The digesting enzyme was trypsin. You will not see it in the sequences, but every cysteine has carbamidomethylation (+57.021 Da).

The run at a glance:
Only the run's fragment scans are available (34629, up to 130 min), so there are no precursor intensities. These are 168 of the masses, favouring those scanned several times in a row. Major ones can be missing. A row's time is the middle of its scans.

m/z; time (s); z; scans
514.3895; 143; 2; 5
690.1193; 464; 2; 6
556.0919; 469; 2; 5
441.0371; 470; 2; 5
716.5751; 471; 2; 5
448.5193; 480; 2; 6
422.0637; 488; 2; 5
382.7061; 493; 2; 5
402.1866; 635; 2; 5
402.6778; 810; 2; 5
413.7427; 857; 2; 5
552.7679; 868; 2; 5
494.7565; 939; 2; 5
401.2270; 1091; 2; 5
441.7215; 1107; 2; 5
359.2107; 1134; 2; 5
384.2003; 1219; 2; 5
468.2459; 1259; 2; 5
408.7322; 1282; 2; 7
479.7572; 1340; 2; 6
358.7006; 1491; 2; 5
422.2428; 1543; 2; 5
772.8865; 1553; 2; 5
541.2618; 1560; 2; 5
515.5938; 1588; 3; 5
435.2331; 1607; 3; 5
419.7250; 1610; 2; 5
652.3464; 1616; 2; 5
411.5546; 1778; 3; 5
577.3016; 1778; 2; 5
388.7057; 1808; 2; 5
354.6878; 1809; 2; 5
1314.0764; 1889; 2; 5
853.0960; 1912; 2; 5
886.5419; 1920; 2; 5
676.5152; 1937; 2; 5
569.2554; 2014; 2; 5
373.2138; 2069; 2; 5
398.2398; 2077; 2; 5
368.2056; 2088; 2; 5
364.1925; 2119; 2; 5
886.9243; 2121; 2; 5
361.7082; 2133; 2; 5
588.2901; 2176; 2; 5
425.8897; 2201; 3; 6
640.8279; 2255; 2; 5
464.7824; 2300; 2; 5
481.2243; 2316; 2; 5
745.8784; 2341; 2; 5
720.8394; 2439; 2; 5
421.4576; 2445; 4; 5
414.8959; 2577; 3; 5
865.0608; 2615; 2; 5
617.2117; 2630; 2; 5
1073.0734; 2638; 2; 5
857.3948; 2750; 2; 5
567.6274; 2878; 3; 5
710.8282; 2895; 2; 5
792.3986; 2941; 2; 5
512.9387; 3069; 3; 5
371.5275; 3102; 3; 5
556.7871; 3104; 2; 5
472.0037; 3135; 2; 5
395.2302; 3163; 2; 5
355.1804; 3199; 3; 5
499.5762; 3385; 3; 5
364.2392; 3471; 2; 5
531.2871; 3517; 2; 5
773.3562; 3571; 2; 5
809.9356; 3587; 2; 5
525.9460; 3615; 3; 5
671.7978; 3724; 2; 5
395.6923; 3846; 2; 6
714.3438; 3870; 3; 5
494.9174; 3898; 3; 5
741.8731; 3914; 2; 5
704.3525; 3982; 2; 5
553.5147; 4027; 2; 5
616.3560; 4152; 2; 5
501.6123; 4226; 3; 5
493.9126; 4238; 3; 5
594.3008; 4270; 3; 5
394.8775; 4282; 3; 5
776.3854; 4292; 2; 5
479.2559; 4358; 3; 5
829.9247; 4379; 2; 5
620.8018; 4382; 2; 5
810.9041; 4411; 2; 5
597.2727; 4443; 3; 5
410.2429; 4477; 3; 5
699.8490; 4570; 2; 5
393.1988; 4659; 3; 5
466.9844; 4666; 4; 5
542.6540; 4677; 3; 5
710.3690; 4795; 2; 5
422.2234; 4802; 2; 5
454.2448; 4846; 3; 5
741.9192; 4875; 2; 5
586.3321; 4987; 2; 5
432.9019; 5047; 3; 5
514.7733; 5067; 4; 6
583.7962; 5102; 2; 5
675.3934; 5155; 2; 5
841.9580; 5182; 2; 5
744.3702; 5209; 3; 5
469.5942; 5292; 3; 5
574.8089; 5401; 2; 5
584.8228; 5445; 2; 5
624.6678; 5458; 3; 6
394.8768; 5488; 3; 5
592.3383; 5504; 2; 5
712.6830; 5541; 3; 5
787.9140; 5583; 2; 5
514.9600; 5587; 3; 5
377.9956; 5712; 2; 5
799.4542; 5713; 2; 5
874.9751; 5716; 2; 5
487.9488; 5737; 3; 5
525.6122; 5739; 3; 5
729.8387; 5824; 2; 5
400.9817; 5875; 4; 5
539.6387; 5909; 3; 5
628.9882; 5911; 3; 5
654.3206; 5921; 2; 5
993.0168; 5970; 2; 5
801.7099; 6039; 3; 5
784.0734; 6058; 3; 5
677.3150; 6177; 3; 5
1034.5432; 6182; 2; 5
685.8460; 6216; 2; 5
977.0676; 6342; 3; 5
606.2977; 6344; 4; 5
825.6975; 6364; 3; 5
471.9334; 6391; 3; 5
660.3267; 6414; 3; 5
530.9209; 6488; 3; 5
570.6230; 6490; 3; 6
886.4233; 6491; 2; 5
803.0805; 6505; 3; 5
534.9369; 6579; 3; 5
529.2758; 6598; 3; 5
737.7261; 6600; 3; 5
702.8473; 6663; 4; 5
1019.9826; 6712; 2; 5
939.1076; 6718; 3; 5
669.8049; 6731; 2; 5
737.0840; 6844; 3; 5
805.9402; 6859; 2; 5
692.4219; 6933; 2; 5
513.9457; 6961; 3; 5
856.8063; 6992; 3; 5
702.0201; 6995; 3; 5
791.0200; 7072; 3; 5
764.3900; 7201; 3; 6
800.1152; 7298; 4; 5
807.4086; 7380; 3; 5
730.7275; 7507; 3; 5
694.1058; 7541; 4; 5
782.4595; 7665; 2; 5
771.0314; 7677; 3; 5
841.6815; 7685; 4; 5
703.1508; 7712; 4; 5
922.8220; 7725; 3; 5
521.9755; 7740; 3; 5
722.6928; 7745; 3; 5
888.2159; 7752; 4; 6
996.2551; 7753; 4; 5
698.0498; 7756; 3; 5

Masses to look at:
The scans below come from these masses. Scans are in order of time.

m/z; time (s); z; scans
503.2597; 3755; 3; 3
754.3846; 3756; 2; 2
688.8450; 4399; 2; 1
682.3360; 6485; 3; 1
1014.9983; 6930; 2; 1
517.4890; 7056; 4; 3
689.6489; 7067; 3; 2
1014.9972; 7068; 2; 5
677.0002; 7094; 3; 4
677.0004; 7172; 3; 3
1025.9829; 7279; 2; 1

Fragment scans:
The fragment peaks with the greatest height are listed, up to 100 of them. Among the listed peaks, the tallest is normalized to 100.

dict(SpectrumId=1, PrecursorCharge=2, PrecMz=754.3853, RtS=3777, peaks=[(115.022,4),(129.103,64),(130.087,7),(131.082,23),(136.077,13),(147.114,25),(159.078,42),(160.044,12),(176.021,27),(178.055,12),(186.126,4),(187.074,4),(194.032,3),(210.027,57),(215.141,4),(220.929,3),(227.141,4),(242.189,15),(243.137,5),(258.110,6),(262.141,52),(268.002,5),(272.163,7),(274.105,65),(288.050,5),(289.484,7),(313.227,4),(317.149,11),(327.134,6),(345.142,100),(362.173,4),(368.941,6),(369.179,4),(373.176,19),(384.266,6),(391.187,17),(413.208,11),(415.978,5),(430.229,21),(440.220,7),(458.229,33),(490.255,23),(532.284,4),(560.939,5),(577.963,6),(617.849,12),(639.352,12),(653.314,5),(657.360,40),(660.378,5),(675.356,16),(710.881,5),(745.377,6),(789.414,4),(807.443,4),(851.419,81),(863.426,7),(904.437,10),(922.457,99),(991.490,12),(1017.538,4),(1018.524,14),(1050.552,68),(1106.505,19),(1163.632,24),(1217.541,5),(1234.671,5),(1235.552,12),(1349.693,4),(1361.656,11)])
Labelled peaks: {"345.142": "b4", "922.457": "y8", "851.419": "y7", "1050.552": "y9", "274.105": "b3", "129.103": "y1-H2O", "262.141": "y2", "159.078": "b2", "657.360": "b7", "458.229": "b5", "147.114": "y1", "1163.632": "y10", "131.082": "a2", "490.255": "y4", "430.229": "a5", "373.176": "y3-H2O", "391.187": "y3", "675.356": "y12++", "242.189": "LK internal", "1018.524": "b10", "136.077": "Y immonium", "639.352": "b7-H2O", "617.849": "y11++", "317.149": "a4", "1361.656": "b13", "904.437": "y8-H2O", "440.220": "b5-H2O", "130.087": "y1-NH3", "745.377": "prec-H2O++", "258.110": "ADA internal", "327.134": "b4-H2O", "384.266": "ALKA internal", "653.314": "y5", "710.881": "y13++", "1234.671": "y11", "187.074": "AD internal", "362.173": "PTY internal", "1349.693": "y12", "313.227": "ALK internal"}
Sequence: SADALKAPTYVEDK (confident, 99%)

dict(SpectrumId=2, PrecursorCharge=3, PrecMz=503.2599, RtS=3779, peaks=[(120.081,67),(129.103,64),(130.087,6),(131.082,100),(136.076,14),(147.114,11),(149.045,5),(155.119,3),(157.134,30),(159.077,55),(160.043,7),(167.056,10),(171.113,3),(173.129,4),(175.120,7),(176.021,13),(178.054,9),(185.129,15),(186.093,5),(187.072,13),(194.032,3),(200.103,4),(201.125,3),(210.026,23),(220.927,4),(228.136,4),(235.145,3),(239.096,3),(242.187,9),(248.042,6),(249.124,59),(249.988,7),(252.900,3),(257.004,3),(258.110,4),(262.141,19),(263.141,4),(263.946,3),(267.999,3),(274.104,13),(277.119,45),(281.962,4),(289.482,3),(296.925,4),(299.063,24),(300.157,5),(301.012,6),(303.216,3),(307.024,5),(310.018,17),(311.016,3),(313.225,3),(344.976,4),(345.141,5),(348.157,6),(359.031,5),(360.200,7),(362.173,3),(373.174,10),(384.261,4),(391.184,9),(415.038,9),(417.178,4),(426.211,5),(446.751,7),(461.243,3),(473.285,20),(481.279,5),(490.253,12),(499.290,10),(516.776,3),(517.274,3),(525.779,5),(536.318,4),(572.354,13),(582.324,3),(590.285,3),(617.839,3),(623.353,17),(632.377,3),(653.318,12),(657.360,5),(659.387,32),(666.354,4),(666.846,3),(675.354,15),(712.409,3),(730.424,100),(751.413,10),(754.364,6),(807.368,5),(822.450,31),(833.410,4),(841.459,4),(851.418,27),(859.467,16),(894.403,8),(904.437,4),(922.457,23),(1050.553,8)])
The same neutral mass as scan 1, in a different charge state and at about the same time. Recurring here: scan 1's y3, y4, y5, y7, y8, y9, y11++ and y12++.
Labelled peaks: {"131.082": "a2", "129.103": "y1-H2O", "159.077": "b2", "851.418": "y7", "922.457": "y8", "262.141": "y2", "675.354": "y12++", "136.076": "Y immonium", "274.104": "b3", "490.253": "y4", "653.318": "y5", "147.114": "y1", "373.174": "y3-H2O", "391.184": "y3", "1050.553": "y9", "754.364": "y6", "130.087": "y1-NH3", "525.779": "y9++", "426.211": "y7++", "657.360": "b7", "300.157": "DAL internal", "345.141": "b4", "384.261": "ALKA internal", "904.437": "y8-H2O", "833.410": "y7-H2O", "666.354": "y12-H2O++", "258.110": "ADA internal", "666.846": "y12-NH3++", "582.324": "y10++", "617.839": "y11++", "313.225": "ALK internal", "362.173": "PTY internal", "517.274": "y9-H2O++ isotope", "590.285": "PTYVE internal", "461.243": "PTYV internal", "516.776": "y9-H2O++"}
Sequence: SADALKAPTYVEDK (confident, 99%)

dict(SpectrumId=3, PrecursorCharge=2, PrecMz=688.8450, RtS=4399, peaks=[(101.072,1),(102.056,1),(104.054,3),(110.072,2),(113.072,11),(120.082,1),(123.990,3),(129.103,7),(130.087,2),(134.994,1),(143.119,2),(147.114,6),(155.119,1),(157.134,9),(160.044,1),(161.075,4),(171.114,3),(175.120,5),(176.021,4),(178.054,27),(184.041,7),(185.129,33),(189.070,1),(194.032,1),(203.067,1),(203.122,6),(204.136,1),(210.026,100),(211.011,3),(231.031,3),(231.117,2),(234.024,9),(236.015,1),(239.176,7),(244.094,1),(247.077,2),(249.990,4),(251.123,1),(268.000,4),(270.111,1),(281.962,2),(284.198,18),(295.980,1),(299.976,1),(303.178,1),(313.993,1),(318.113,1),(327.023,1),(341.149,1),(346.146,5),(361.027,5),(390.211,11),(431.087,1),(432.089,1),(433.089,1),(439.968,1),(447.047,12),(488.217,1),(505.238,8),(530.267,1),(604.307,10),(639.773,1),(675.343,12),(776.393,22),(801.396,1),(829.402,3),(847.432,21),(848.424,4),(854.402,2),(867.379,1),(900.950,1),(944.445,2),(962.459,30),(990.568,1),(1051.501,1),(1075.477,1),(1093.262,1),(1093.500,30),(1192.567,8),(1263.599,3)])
Labelled peaks: {"185.129": "b2", "962.459": "y9", "1093.500": "y10", "776.393": "y7", "847.432": "y8", "284.198": "b3", "675.343": "y6", "390.211": "y3", "604.307": "y5", "157.134": "a2", "505.238": "y4", "1192.567": "y11", "203.122": "VM-CO internal", "346.146": "VMD internal", "175.120": "y1", "104.054": "M immonium", "1263.599": "y12", "171.114": "AV internal", "143.119": "AV-CO internal", "231.117": "VM internal", "944.445": "y9-H2O", "247.077": "MD internal", "488.217": "y4-NH3", "101.072": "Q immonium", "318.113": "MDA internal", "530.267": "b5", "203.067": "DS internal", "303.178": "y2"}
Sequence: LAVMDATAVDSQR (confident, 99%)

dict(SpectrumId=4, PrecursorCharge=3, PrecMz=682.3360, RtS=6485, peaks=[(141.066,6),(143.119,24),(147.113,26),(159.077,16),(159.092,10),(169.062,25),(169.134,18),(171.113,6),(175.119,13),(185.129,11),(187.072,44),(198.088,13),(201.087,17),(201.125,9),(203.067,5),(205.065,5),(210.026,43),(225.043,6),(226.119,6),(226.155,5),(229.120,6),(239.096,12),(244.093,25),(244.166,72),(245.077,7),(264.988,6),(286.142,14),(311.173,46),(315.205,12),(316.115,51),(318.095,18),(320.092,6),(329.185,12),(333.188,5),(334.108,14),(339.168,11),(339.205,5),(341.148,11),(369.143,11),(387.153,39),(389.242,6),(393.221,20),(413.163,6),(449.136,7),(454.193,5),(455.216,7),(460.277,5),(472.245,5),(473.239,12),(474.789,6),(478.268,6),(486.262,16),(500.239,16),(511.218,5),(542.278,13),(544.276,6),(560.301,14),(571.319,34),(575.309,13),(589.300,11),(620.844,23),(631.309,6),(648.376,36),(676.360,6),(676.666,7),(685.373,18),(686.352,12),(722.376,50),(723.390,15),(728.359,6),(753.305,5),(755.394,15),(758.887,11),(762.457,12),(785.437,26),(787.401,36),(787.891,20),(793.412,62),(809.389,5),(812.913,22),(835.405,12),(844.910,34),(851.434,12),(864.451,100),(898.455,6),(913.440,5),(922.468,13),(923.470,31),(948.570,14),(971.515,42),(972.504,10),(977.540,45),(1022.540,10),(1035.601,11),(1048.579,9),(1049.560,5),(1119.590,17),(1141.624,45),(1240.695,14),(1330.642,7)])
Labelled peaks: {"244.166": "y2", "1141.624": "y10", "187.072": "b2", "971.515": "y8", "648.376": "y6", "787.401": "y14++", "571.319": "y10++", "844.910": "y15++", "785.437": "y7", "147.113": "y1", "169.062": "b2-H2O", "244.093": "b3", "620.844": "y11++", "812.913": "y15-CH4SO++", "393.221": "y7++", "685.373": "y12++", "486.262": "y8++", "159.077": "a2", "1240.695": "y11", "334.108": "GM[Oxidation]E internal", "286.142": "GLD internal", "315.205": "y3", "758.887": "y13++", "339.168": "b4-H2O", "159.092": "W immonium", "449.136": "DGM[Oxidation]E internal", "676.666": "prec-NH3+++", "478.268": "y4", "676.360": "y12-H2O++", "320.092": "DGM[Oxidation] internal", "226.155": "y2-H2O", "454.193": "b5-H2O", "511.218": "b6-H2O"}
Sequence: EGGLDGM[Oxidation]EVGIWHGLYAPK (fairly confident, 90%)

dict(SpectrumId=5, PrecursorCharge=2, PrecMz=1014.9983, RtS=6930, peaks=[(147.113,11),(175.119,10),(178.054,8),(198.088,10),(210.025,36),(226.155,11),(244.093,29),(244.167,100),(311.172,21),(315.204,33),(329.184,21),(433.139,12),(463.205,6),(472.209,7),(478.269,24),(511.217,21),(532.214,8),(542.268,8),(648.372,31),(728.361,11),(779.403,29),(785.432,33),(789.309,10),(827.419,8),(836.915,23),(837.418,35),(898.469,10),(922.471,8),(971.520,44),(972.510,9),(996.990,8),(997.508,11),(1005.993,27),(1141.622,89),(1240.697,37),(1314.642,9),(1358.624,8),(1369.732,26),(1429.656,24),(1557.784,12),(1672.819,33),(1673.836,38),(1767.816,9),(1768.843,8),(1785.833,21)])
Relative to scan 4, the neutral mass is about 16.00 Da lighter. Recurring here: scan 4's y2, y3, y4, y6, y7, y8, y10 and y11. Moved by the same mass, divided by the ion's charge: scan 4's y14++ to 779.403, y15++ to 836.915.
Labelled peaks: {"244.167": "y2", "1141.622": "y10", "971.520": "y8", "1673.836": "y15 isotope", "1240.697": "y11", "837.418": "y15++ isotope", "315.204": "y3", "1672.819": "y15", "785.432": "y7", "648.372": "y6", "244.093": "b3", "779.403": "y14++", "1005.993": "prec-H2O++", "1369.732": "y12", "478.269": "y4", "836.915": "y15++", "511.217": "b6-H2O", "1785.833": "b17", "1557.784": "y14", "433.139": "DGME internal", "147.113": "y1", "226.155": "y2-H2O", "789.309": "b8", "1767.816": "b17-H2O", "472.209": "b5"}
Sequence: EGGLDGMEVGIWHGLYAPK (confident, 99%)

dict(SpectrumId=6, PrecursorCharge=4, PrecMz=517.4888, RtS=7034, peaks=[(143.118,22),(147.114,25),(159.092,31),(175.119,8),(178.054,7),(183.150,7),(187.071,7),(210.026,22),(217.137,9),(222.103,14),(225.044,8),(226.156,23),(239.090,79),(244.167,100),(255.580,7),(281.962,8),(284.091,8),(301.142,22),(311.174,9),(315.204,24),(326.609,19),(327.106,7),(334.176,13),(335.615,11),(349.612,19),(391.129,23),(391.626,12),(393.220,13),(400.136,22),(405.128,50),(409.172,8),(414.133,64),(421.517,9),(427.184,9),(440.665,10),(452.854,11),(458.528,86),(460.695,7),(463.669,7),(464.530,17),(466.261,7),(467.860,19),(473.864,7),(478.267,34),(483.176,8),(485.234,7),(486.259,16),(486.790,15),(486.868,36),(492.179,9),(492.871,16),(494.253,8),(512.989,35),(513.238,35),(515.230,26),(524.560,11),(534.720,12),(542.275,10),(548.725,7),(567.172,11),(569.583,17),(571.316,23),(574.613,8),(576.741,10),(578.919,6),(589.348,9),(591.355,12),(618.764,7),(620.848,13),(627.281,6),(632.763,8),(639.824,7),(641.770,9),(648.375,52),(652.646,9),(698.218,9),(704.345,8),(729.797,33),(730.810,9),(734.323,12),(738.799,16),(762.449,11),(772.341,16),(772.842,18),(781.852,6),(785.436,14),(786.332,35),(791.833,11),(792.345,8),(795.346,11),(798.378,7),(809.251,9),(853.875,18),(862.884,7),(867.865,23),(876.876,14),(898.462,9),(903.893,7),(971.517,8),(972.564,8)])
Against scan 5, the neutral mass is about 37.94 Da heavier. Shared peaks include scan 5's y1, y2, y3, y4, y6, y7 and y8.
Labelled peaks: {"244.167": "y2", "648.375": "y6", "786.332": "b15-H2O++", "513.238": "prec-NH3++++", "512.989": "prec-H2O++++", "478.267": "y4", "729.797": "b14-H2O++", "159.092": "W immonium", "147.114": "y1", "315.204": "y3", "571.316": "y10++", "226.156": "y2-H2O", "867.865": "b16-H2O++", "486.259": "y8++", "738.799": "b14++", "785.436": "y7", "876.876": "b16++", "393.220": "y7++", "620.848": "y11++", "334.176": "GLY internal", "591.355": "y5", "567.172": "b6", "795.346": "b15++", "809.251": "b8-H2O", "698.218": "b7", "971.517": "y8", "494.253": "GIWH internal", "187.071": "b2"}
Sequence: EGGLDGMEVGIWHGLYAPK + a calcium ion in place of two protons (+37.947 Da) (site open) (fairly confident, 90%)

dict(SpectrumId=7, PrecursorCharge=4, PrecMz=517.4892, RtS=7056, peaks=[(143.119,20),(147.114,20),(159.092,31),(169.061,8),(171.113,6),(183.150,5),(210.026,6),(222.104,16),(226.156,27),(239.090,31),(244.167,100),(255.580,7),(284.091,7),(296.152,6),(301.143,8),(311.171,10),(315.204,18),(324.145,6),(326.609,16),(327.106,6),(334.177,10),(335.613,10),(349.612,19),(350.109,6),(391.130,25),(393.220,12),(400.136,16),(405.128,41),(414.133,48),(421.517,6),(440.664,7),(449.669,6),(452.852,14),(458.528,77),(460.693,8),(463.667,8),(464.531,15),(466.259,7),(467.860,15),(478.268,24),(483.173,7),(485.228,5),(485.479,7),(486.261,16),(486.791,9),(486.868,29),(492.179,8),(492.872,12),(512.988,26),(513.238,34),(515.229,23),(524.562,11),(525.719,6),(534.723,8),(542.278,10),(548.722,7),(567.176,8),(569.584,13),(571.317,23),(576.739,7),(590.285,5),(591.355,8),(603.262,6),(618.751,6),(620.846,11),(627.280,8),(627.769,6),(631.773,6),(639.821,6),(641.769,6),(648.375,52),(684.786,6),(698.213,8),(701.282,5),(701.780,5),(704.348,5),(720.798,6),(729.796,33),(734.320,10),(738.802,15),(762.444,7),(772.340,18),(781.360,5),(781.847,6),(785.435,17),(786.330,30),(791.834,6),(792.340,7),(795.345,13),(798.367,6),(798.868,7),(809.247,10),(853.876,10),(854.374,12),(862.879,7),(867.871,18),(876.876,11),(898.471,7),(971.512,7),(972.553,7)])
The same precursor as scan 6 and at about the same time. A modification may sit on another residue here, which would move the fragments between the two sites. Shared peaks include that scan's y5, y6, y7, y7++, y8, y8++, y10++ and y11++.
Labelled peaks: {"244.167": "y2", "648.375": "y6", "513.238": "prec-NH3++++", "729.796": "b14-H2O++", "159.092": "W immonium", "226.156": "y2-H2O", "512.988": "prec-H2O++++", "478.268": "y4", "571.317": "y10++", "147.114": "y1", "867.871": "b16-H2O++", "315.204": "y3", "785.435": "y7", "486.261": "y8++", "738.802": "b14++", "795.345": "b15++", "393.220": "y7++", "876.876": "b16++", "620.846": "y11++", "809.247": "b8-H2O", "334.177": "GLY internal", "591.355": "y5", "567.176": "b6", "698.213": "b7", "971.512": "y8", "701.780": "b13-H2O++ isotope", "701.282": "b13-H2O++"}
Sequence: EGGLDGMEVGIWHGLYAPK with a calcium ion in place of two protons (+37.947 Da) (unlocalised) (fairly confident, 90%)

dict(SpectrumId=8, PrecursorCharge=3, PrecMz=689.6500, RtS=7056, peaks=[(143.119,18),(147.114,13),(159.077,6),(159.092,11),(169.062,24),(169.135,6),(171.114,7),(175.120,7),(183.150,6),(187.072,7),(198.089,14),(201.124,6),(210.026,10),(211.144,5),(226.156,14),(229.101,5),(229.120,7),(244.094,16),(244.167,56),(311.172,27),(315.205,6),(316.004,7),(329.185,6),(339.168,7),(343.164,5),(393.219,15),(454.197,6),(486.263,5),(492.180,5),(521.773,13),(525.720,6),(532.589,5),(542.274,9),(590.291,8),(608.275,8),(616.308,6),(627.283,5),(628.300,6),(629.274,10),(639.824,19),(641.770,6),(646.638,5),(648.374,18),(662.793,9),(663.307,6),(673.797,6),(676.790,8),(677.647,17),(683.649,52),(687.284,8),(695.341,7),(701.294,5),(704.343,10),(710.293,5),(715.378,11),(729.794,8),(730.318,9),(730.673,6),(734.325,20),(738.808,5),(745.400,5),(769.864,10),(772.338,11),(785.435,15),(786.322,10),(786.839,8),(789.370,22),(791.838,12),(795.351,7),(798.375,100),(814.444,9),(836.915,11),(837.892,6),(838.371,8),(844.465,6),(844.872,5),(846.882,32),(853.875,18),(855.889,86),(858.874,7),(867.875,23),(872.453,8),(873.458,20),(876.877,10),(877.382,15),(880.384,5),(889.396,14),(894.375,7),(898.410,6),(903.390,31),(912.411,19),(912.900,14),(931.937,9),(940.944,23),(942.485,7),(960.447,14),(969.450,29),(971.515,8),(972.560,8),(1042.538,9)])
Labelled peaks: none
Sequence: none found

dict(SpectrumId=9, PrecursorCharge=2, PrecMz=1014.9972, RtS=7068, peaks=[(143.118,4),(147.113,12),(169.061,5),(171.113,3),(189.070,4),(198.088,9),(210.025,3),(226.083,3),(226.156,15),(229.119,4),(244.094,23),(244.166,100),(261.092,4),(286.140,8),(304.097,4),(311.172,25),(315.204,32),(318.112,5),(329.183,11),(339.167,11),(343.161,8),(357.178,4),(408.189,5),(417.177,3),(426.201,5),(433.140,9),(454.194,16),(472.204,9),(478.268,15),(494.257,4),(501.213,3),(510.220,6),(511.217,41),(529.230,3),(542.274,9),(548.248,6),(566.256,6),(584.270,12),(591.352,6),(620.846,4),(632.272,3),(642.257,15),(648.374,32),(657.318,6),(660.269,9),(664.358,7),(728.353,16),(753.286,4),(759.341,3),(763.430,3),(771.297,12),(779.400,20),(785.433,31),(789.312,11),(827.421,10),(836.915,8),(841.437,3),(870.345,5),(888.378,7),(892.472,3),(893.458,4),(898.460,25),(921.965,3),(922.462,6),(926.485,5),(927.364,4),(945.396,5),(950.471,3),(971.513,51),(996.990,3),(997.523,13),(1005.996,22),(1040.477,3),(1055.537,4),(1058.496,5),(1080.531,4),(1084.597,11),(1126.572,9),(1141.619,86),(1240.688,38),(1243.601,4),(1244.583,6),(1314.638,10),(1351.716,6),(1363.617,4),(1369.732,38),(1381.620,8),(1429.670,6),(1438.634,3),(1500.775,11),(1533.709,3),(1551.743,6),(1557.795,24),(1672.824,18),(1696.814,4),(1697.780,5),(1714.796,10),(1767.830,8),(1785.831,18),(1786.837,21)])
Same precursor as scan 5, but 2 min later. Shared peaks include scan 5's y8, y10, y11, y12, y14, y14++, y15 and y15++.
Labelled peaks: {"244.166": "y2", "1141.619": "y10", "971.513": "y8", "511.217": "b6-H2O", "1240.688": "y11", "1369.732": "y12", "648.374": "y6", "315.204": "y3", "785.433": "y7", "1557.795": "y14", "244.094": "b3", "1005.996": "prec-H2O++", "1786.837": "b17 isotope", "779.400": "y14++", "1672.824": "y15", "1785.831": "b17", "454.194": "b5-H2O", "642.257": "b7-H2O", "478.268": "y4", "226.156": "y2-H2O", "147.113": "y1", "771.297": "b8-H2O", "789.312": "b8", "329.183": "a4", "339.167": "b4-H2O", "1084.597": "y9", "1500.775": "y13", "1714.796": "b16", "660.269": "b7", "433.140": "DGME internal", "472.204": "b5", "1767.830": "b17-H2O", "836.915": "y15++", "286.140": "GLD internal", "343.161": "GGLD internal", "1381.620": "b13", "888.378": "b9", "922.462": "y17++ isotope", "1551.743": "b15", "591.352": "y5", "1351.716": "y12-H2O", "945.396": "b10", "318.112": "GME internal", "169.061": "b2-H2O", "143.118": "GL-CO internal", "357.178": "b4", "189.070": "GM internal", "304.097": "DGM internal", "494.257": "GIWH internal", "261.092": "ME internal", "893.458": "y16++", "1363.617": "b13-H2O", "620.846": "y11++", "229.119": "LD internal", "950.471": "y18++", "1040.477": "b11-H2O", "529.230": "b6", "632.272": "a7", "171.113": "GL internal", "1533.709": "b15-H2O", "226.083": "b3-H2O", "921.965": "y17++"}
Sequence: EGGLDGMEVGIWHGLYAPK (confident, 99%)

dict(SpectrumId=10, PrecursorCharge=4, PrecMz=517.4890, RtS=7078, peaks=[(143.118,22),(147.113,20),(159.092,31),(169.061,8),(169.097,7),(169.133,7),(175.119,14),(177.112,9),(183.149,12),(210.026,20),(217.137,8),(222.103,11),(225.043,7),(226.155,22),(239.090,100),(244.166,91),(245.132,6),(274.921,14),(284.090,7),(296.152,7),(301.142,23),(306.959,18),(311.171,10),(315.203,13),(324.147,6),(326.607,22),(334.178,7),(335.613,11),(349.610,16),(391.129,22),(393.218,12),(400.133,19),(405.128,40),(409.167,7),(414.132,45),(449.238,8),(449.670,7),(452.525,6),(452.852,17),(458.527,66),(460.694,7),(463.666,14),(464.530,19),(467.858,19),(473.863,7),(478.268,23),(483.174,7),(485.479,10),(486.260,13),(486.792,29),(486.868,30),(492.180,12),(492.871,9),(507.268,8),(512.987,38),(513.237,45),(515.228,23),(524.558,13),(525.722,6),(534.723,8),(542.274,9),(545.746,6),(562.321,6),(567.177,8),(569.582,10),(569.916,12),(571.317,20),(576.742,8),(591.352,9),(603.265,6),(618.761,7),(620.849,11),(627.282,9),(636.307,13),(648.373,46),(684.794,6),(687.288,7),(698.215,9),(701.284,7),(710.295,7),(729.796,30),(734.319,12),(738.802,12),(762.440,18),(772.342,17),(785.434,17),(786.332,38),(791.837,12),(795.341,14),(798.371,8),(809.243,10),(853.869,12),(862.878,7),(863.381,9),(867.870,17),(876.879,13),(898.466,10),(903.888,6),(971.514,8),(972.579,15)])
Same precursor as scan 7 and at about the same time. A modification may sit on another residue here, which would move the fragments between the two sites. Recurring here: scan 7's y5, y6, y7, y7++, y8, y8++, y10++ and y11++.
Labelled peaks: {"244.166": "y2", "648.373": "y6", "513.237": "prec-NH3++++", "512.987": "prec-H2O++++", "786.332": "b15-H2O++", "159.092": "W immonium", "729.796": "b14-H2O++", "478.268": "y4", "226.155": "y2-H2O", "147.113": "y1", "571.317": "y10++", "785.434": "y7", "867.870": "b16-H2O++", "795.341": "b15++", "486.260": "y8++", "315.203": "y3", "876.879": "b16++", "393.218": "y7++", "738.802": "b14++", "620.849": "y11++", "809.243": "b8-H2O", "698.215": "b7", "591.352": "y5", "971.514": "y8", "567.177": "b6", "169.061": "b2-H2O", "334.178": "GLY internal", "701.284": "b13-H2O++", "710.295": "b13++"}
Sequence: EGGLDGMEVGIWHGLYAPK with a calcium ion in place of two protons (+37.947 Da); the site is not settled (fairly confident, 90%)

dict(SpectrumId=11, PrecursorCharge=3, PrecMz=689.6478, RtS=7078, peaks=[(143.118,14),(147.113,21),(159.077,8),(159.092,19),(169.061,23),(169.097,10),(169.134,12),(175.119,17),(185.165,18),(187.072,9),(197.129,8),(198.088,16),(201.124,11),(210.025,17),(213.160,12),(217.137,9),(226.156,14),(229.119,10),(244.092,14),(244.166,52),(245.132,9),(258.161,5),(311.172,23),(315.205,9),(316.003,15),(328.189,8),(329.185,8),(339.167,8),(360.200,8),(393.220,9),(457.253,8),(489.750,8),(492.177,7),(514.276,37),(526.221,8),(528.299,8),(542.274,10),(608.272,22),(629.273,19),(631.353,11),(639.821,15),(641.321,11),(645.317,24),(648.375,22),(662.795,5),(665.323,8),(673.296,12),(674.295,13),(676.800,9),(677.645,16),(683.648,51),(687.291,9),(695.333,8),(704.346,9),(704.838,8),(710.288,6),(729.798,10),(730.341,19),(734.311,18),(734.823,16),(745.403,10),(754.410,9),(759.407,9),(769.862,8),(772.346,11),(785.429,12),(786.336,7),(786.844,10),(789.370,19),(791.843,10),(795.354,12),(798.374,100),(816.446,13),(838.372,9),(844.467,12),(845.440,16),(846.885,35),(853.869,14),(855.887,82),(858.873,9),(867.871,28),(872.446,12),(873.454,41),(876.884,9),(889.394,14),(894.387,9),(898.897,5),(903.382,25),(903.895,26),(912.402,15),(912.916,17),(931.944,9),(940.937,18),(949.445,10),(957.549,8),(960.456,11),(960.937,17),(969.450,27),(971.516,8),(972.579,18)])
The same neutral mass as scan 6, at another charge. A modification may sit on another residue here, which would move the fragments between the two sites. The peaks in common include that scan's b16++, y1, y2, y3, y6, y7, y7++ and y8.
Labelled peaks: {"798.374": "y14++", "855.887": "y15++", "244.166": "y2", "683.648": "prec-H2O+++", "846.885": "y15-H2O++", "867.871": "b16-H2O++", "969.450": "y18++", "903.382": "b17-H2O++", "169.061": "b2-H2O", "648.375": "y6", "147.113": "y1", "159.092": "W immonium", "789.370": "y14-H2O++", "940.937": "y17++", "960.937": "y18-NH3++", "912.402": "b17++", "244.092": "b3", "226.156": "y2-H2O", "785.429": "y7", "795.354": "b15++", "631.353": "y6-NH3", "960.456": "y18-H2O++", "201.124": "LD-CO internal", "786.844": "b15-H2O++ isotope", "229.119": "LD internal", "729.798": "b14-H2O++", "169.097": "AP internal", "876.884": "b16++", "315.205": "y3", "931.944": "y17-H2O++", "393.220": "y7++", "187.072": "b2", "704.346": "y12++", "769.862": "y13++", "695.333": "y12-H2O++", "971.516": "y8", "339.167": "b4-H2O", "159.077": "a2", "786.336": "b15-H2O++", "710.288": "b13++"}
Sequence: EGGLDGMEVGIWHGLYAPK plus a calcium ion in place of two protons (+37.947 Da), site not determined (fairly confident, 90%)

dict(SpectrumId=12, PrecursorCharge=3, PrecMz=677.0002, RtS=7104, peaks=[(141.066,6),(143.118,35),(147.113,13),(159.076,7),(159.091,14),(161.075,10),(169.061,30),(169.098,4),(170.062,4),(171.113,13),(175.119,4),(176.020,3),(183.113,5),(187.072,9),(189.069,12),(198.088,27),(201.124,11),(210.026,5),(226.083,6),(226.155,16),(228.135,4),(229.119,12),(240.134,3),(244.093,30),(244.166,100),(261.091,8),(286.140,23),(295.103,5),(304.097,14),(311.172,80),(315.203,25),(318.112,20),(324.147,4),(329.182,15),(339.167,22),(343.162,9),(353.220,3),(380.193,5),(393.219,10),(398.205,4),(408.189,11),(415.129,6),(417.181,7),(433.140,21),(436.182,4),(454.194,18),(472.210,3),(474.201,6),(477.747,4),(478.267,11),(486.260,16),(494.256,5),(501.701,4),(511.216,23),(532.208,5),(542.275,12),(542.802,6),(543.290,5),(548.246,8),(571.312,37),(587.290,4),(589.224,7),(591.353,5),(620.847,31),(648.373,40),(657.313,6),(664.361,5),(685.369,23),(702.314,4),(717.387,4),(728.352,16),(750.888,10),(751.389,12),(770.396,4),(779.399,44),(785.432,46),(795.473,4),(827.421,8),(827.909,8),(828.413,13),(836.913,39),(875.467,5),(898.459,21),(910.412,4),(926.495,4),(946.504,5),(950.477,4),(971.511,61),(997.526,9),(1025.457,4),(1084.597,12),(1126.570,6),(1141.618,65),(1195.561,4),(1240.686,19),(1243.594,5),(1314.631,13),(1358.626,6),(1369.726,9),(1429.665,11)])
Same neutral mass as scan 9, at another charge. The peaks in common include that scan's y9, y10, y11, y11++, y12, y14++, y15++ and y18++.
Labelled peaks: {"244.166": "y2", "1141.618": "y10", "971.511": "y8", "785.432": "y7", "779.399": "y14++", "648.373": "y6", "836.913": "y15++", "571.312": "y10++", "143.118": "GL-CO internal", "620.847": "y11++", "244.093": "b3", "169.061": "b2-H2O", "315.203": "y3", "685.369": "y12++", "511.216": "b6-H2O", "286.140": "GLD internal", "339.167": "b4-H2O", "433.140": "DGME internal", "318.112": "GME internal", "1240.686": "y11", "454.194": "b5-H2O", "226.155": "y2-H2O", "486.260": "y8++", "159.091": "W immonium", "304.097": "DGM internal", "171.113": "GL internal", "828.413": "y15-H2O++ isotope", "147.113": "y1", "189.069": "GM internal", "229.119": "LD internal", "1084.597": "y9", "751.389": "y13++ isotope", "478.267": "y4", "201.124": "LD-CO internal", "161.075": "GM-CO internal", "750.888": "y13++", "393.219": "y7++", "187.072": "b2", "343.162": "GGLD internal", "1369.726": "y12", "261.091": "ME internal", "827.909": "y15-H2O++", "159.076": "a2", "417.181": "LDGM internal", "542.802": "y9++", "226.083": "b3-H2O", "591.353": "y5", "494.256": "GIWH internal", "228.135": "GGL internal", "477.747": "y8-NH3++", "169.098": "AP internal", "324.147": "WH internal", "770.396": "y14-H2O++", "950.477": "y18++", "472.210": "b5"}
Sequence: EGGLDGMEVGIWHGLYAPK (confident, 99%)

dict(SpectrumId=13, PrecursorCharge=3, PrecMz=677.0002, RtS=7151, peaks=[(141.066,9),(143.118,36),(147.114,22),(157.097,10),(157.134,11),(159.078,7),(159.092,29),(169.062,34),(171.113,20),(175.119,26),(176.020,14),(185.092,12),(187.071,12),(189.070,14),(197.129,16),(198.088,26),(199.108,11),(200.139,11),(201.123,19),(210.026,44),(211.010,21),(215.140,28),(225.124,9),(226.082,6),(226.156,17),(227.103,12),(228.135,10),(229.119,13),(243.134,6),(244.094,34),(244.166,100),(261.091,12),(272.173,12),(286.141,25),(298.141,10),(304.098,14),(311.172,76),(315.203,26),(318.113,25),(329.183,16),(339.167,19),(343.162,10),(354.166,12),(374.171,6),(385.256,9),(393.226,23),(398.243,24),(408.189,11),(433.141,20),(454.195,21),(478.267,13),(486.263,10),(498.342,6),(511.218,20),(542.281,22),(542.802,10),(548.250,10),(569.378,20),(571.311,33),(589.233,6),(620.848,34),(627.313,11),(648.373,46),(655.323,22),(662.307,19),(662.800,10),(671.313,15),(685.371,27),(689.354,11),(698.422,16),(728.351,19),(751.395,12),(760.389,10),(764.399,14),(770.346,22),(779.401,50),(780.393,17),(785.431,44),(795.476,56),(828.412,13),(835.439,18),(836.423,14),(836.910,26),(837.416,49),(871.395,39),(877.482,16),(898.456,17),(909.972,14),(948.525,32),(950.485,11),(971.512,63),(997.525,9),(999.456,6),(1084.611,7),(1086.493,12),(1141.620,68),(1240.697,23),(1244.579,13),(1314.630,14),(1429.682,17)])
Same precursor as scan 12. Recurring here: scan 12's y10, y10++, y11, y11++, y12++, y14++, y15++ and y18++.
Labelled peaks: {"244.166": "y2", "1141.620": "y10", "971.512": "y8", "779.401": "y14++", "837.416": "y15++ isotope", "648.373": "y6", "785.431": "y7", "143.118": "GL-CO internal", "169.062": "b2-H2O", "620.848": "y11++", "244.094": "b3", "571.311": "y10++", "159.092": "W immonium", "685.371": "y12++", "315.203": "y3", "836.910": "y15++", "286.141": "GLD internal", "318.113": "GME internal", "1240.697": "y11", "393.226": "y7++", "147.114": "y1", "454.195": "b5-H2O", "511.218": "b6-H2O", "433.141": "DGME internal", "171.113": "GL internal", "339.167": "b4-H2O", "201.123": "LD-CO internal", "226.156": "y2-H2O", "304.098": "DGM internal", "189.070": "GM internal", "828.412": "y15-NH3++", "229.119": "LD internal", "478.267": "y4", "1244.579": "b12", "261.091": "ME internal", "187.071": "b2", "950.485": "y18++", "486.263": "y8++", "228.135": "GGL internal", "157.097": "VG internal", "542.802": "y9++", "343.162": "GGLD internal", "1084.611": "y9", "159.078": "a2", "226.082": "b3-H2O"}
Sequence: EGGLDGMEVGIWHGLYAPK (confident, 99%)

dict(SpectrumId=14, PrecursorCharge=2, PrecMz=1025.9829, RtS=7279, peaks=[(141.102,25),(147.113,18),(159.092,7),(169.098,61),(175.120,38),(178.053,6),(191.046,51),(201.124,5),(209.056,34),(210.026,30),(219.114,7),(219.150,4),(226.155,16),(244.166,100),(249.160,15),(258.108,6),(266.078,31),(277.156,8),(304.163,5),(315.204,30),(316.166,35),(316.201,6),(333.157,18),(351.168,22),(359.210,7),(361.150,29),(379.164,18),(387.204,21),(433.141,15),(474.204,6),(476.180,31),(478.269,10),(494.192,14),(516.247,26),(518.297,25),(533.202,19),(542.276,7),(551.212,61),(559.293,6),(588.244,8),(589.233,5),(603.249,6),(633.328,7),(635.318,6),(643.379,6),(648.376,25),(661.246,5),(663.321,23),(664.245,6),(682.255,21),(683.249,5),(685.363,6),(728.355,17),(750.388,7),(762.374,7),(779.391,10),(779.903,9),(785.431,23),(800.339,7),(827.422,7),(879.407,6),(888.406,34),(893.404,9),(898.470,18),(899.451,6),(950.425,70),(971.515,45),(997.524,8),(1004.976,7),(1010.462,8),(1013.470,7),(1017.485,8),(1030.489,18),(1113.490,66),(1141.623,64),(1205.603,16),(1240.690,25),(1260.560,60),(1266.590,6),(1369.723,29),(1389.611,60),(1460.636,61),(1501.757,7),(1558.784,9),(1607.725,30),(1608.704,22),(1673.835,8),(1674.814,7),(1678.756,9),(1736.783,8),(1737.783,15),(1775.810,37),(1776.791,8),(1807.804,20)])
Against scan 5, this peptide measures about 21.97 Da heavier. The peaks in common include scan 5's y4, y6, y7, y8, y10, y11, y12 and y14++. Shifted by that mass: that scan's b17 to 1807.804.
Labelled peaks: {"244.166": "y2", "1141.623": "y10", "1460.636": "b14", "551.212": "b6", "169.098": "AP internal", "191.046": "b2-H2O", "971.515": "y8", "209.056": "b2", "476.180": "b5-H2O", "266.078": "b3", "315.204": "y3", "1369.723": "y12", "361.150": "b4-H2O", "141.102": "AP-CO internal", "1240.690": "y11", "648.376": "y6", "785.431": "y7", "351.168": "a4", "682.255": "b7", "1807.804": "b17", "533.202": "b6-H2O", "379.164": "b4", "147.113": "y1", "226.155": "y2-H2O", "433.141": "DGME internal", "1737.783": "b16 isotope", "249.160": "LY-CO internal", "494.192": "b5", "478.269": "y4", "779.391": "y14++", "1736.783": "b16", "1017.485": "prec-NH3++", "277.156": "LY internal", "159.092": "W immonium", "685.363": "y12++", "664.245": "b7-H2O"}
Sequence: EGGLDGMEVGIWHGLYAPK + a sodium ion in place of a proton (+21.982 Da) (site open) (fairly confident, 90%)

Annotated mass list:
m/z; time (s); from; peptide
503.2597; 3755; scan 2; SADALKAPTYVEDK
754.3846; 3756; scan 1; SADALKAPTYVEDK
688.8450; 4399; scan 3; LAVMDATAVDSQR
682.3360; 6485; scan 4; EGGLDGM[Oxidation]EVGIWHGLYAPK
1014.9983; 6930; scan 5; EGGLDGMEVGIWHGLYAPK
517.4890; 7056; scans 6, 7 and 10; EGGLDGMEVGIWHGLYAPK + a calcium ion in place of two protons (+37.947 Da) (site open)
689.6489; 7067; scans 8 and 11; EGGLDGMEVGIWHGLYAPK with a calcium ion in place of two protons (+37.947 Da); the site is not settled
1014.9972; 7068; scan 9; EGGLDGMEVGIWHGLYAPK
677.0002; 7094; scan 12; EGGLDGMEVGIWHGLYAPK
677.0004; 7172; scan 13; EGGLDGMEVGIWHGLYAPK
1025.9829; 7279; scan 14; EGGLDGMEVGIWHGLYAPK + a sodium ion in place of a proton (+21.982 Da) (site open)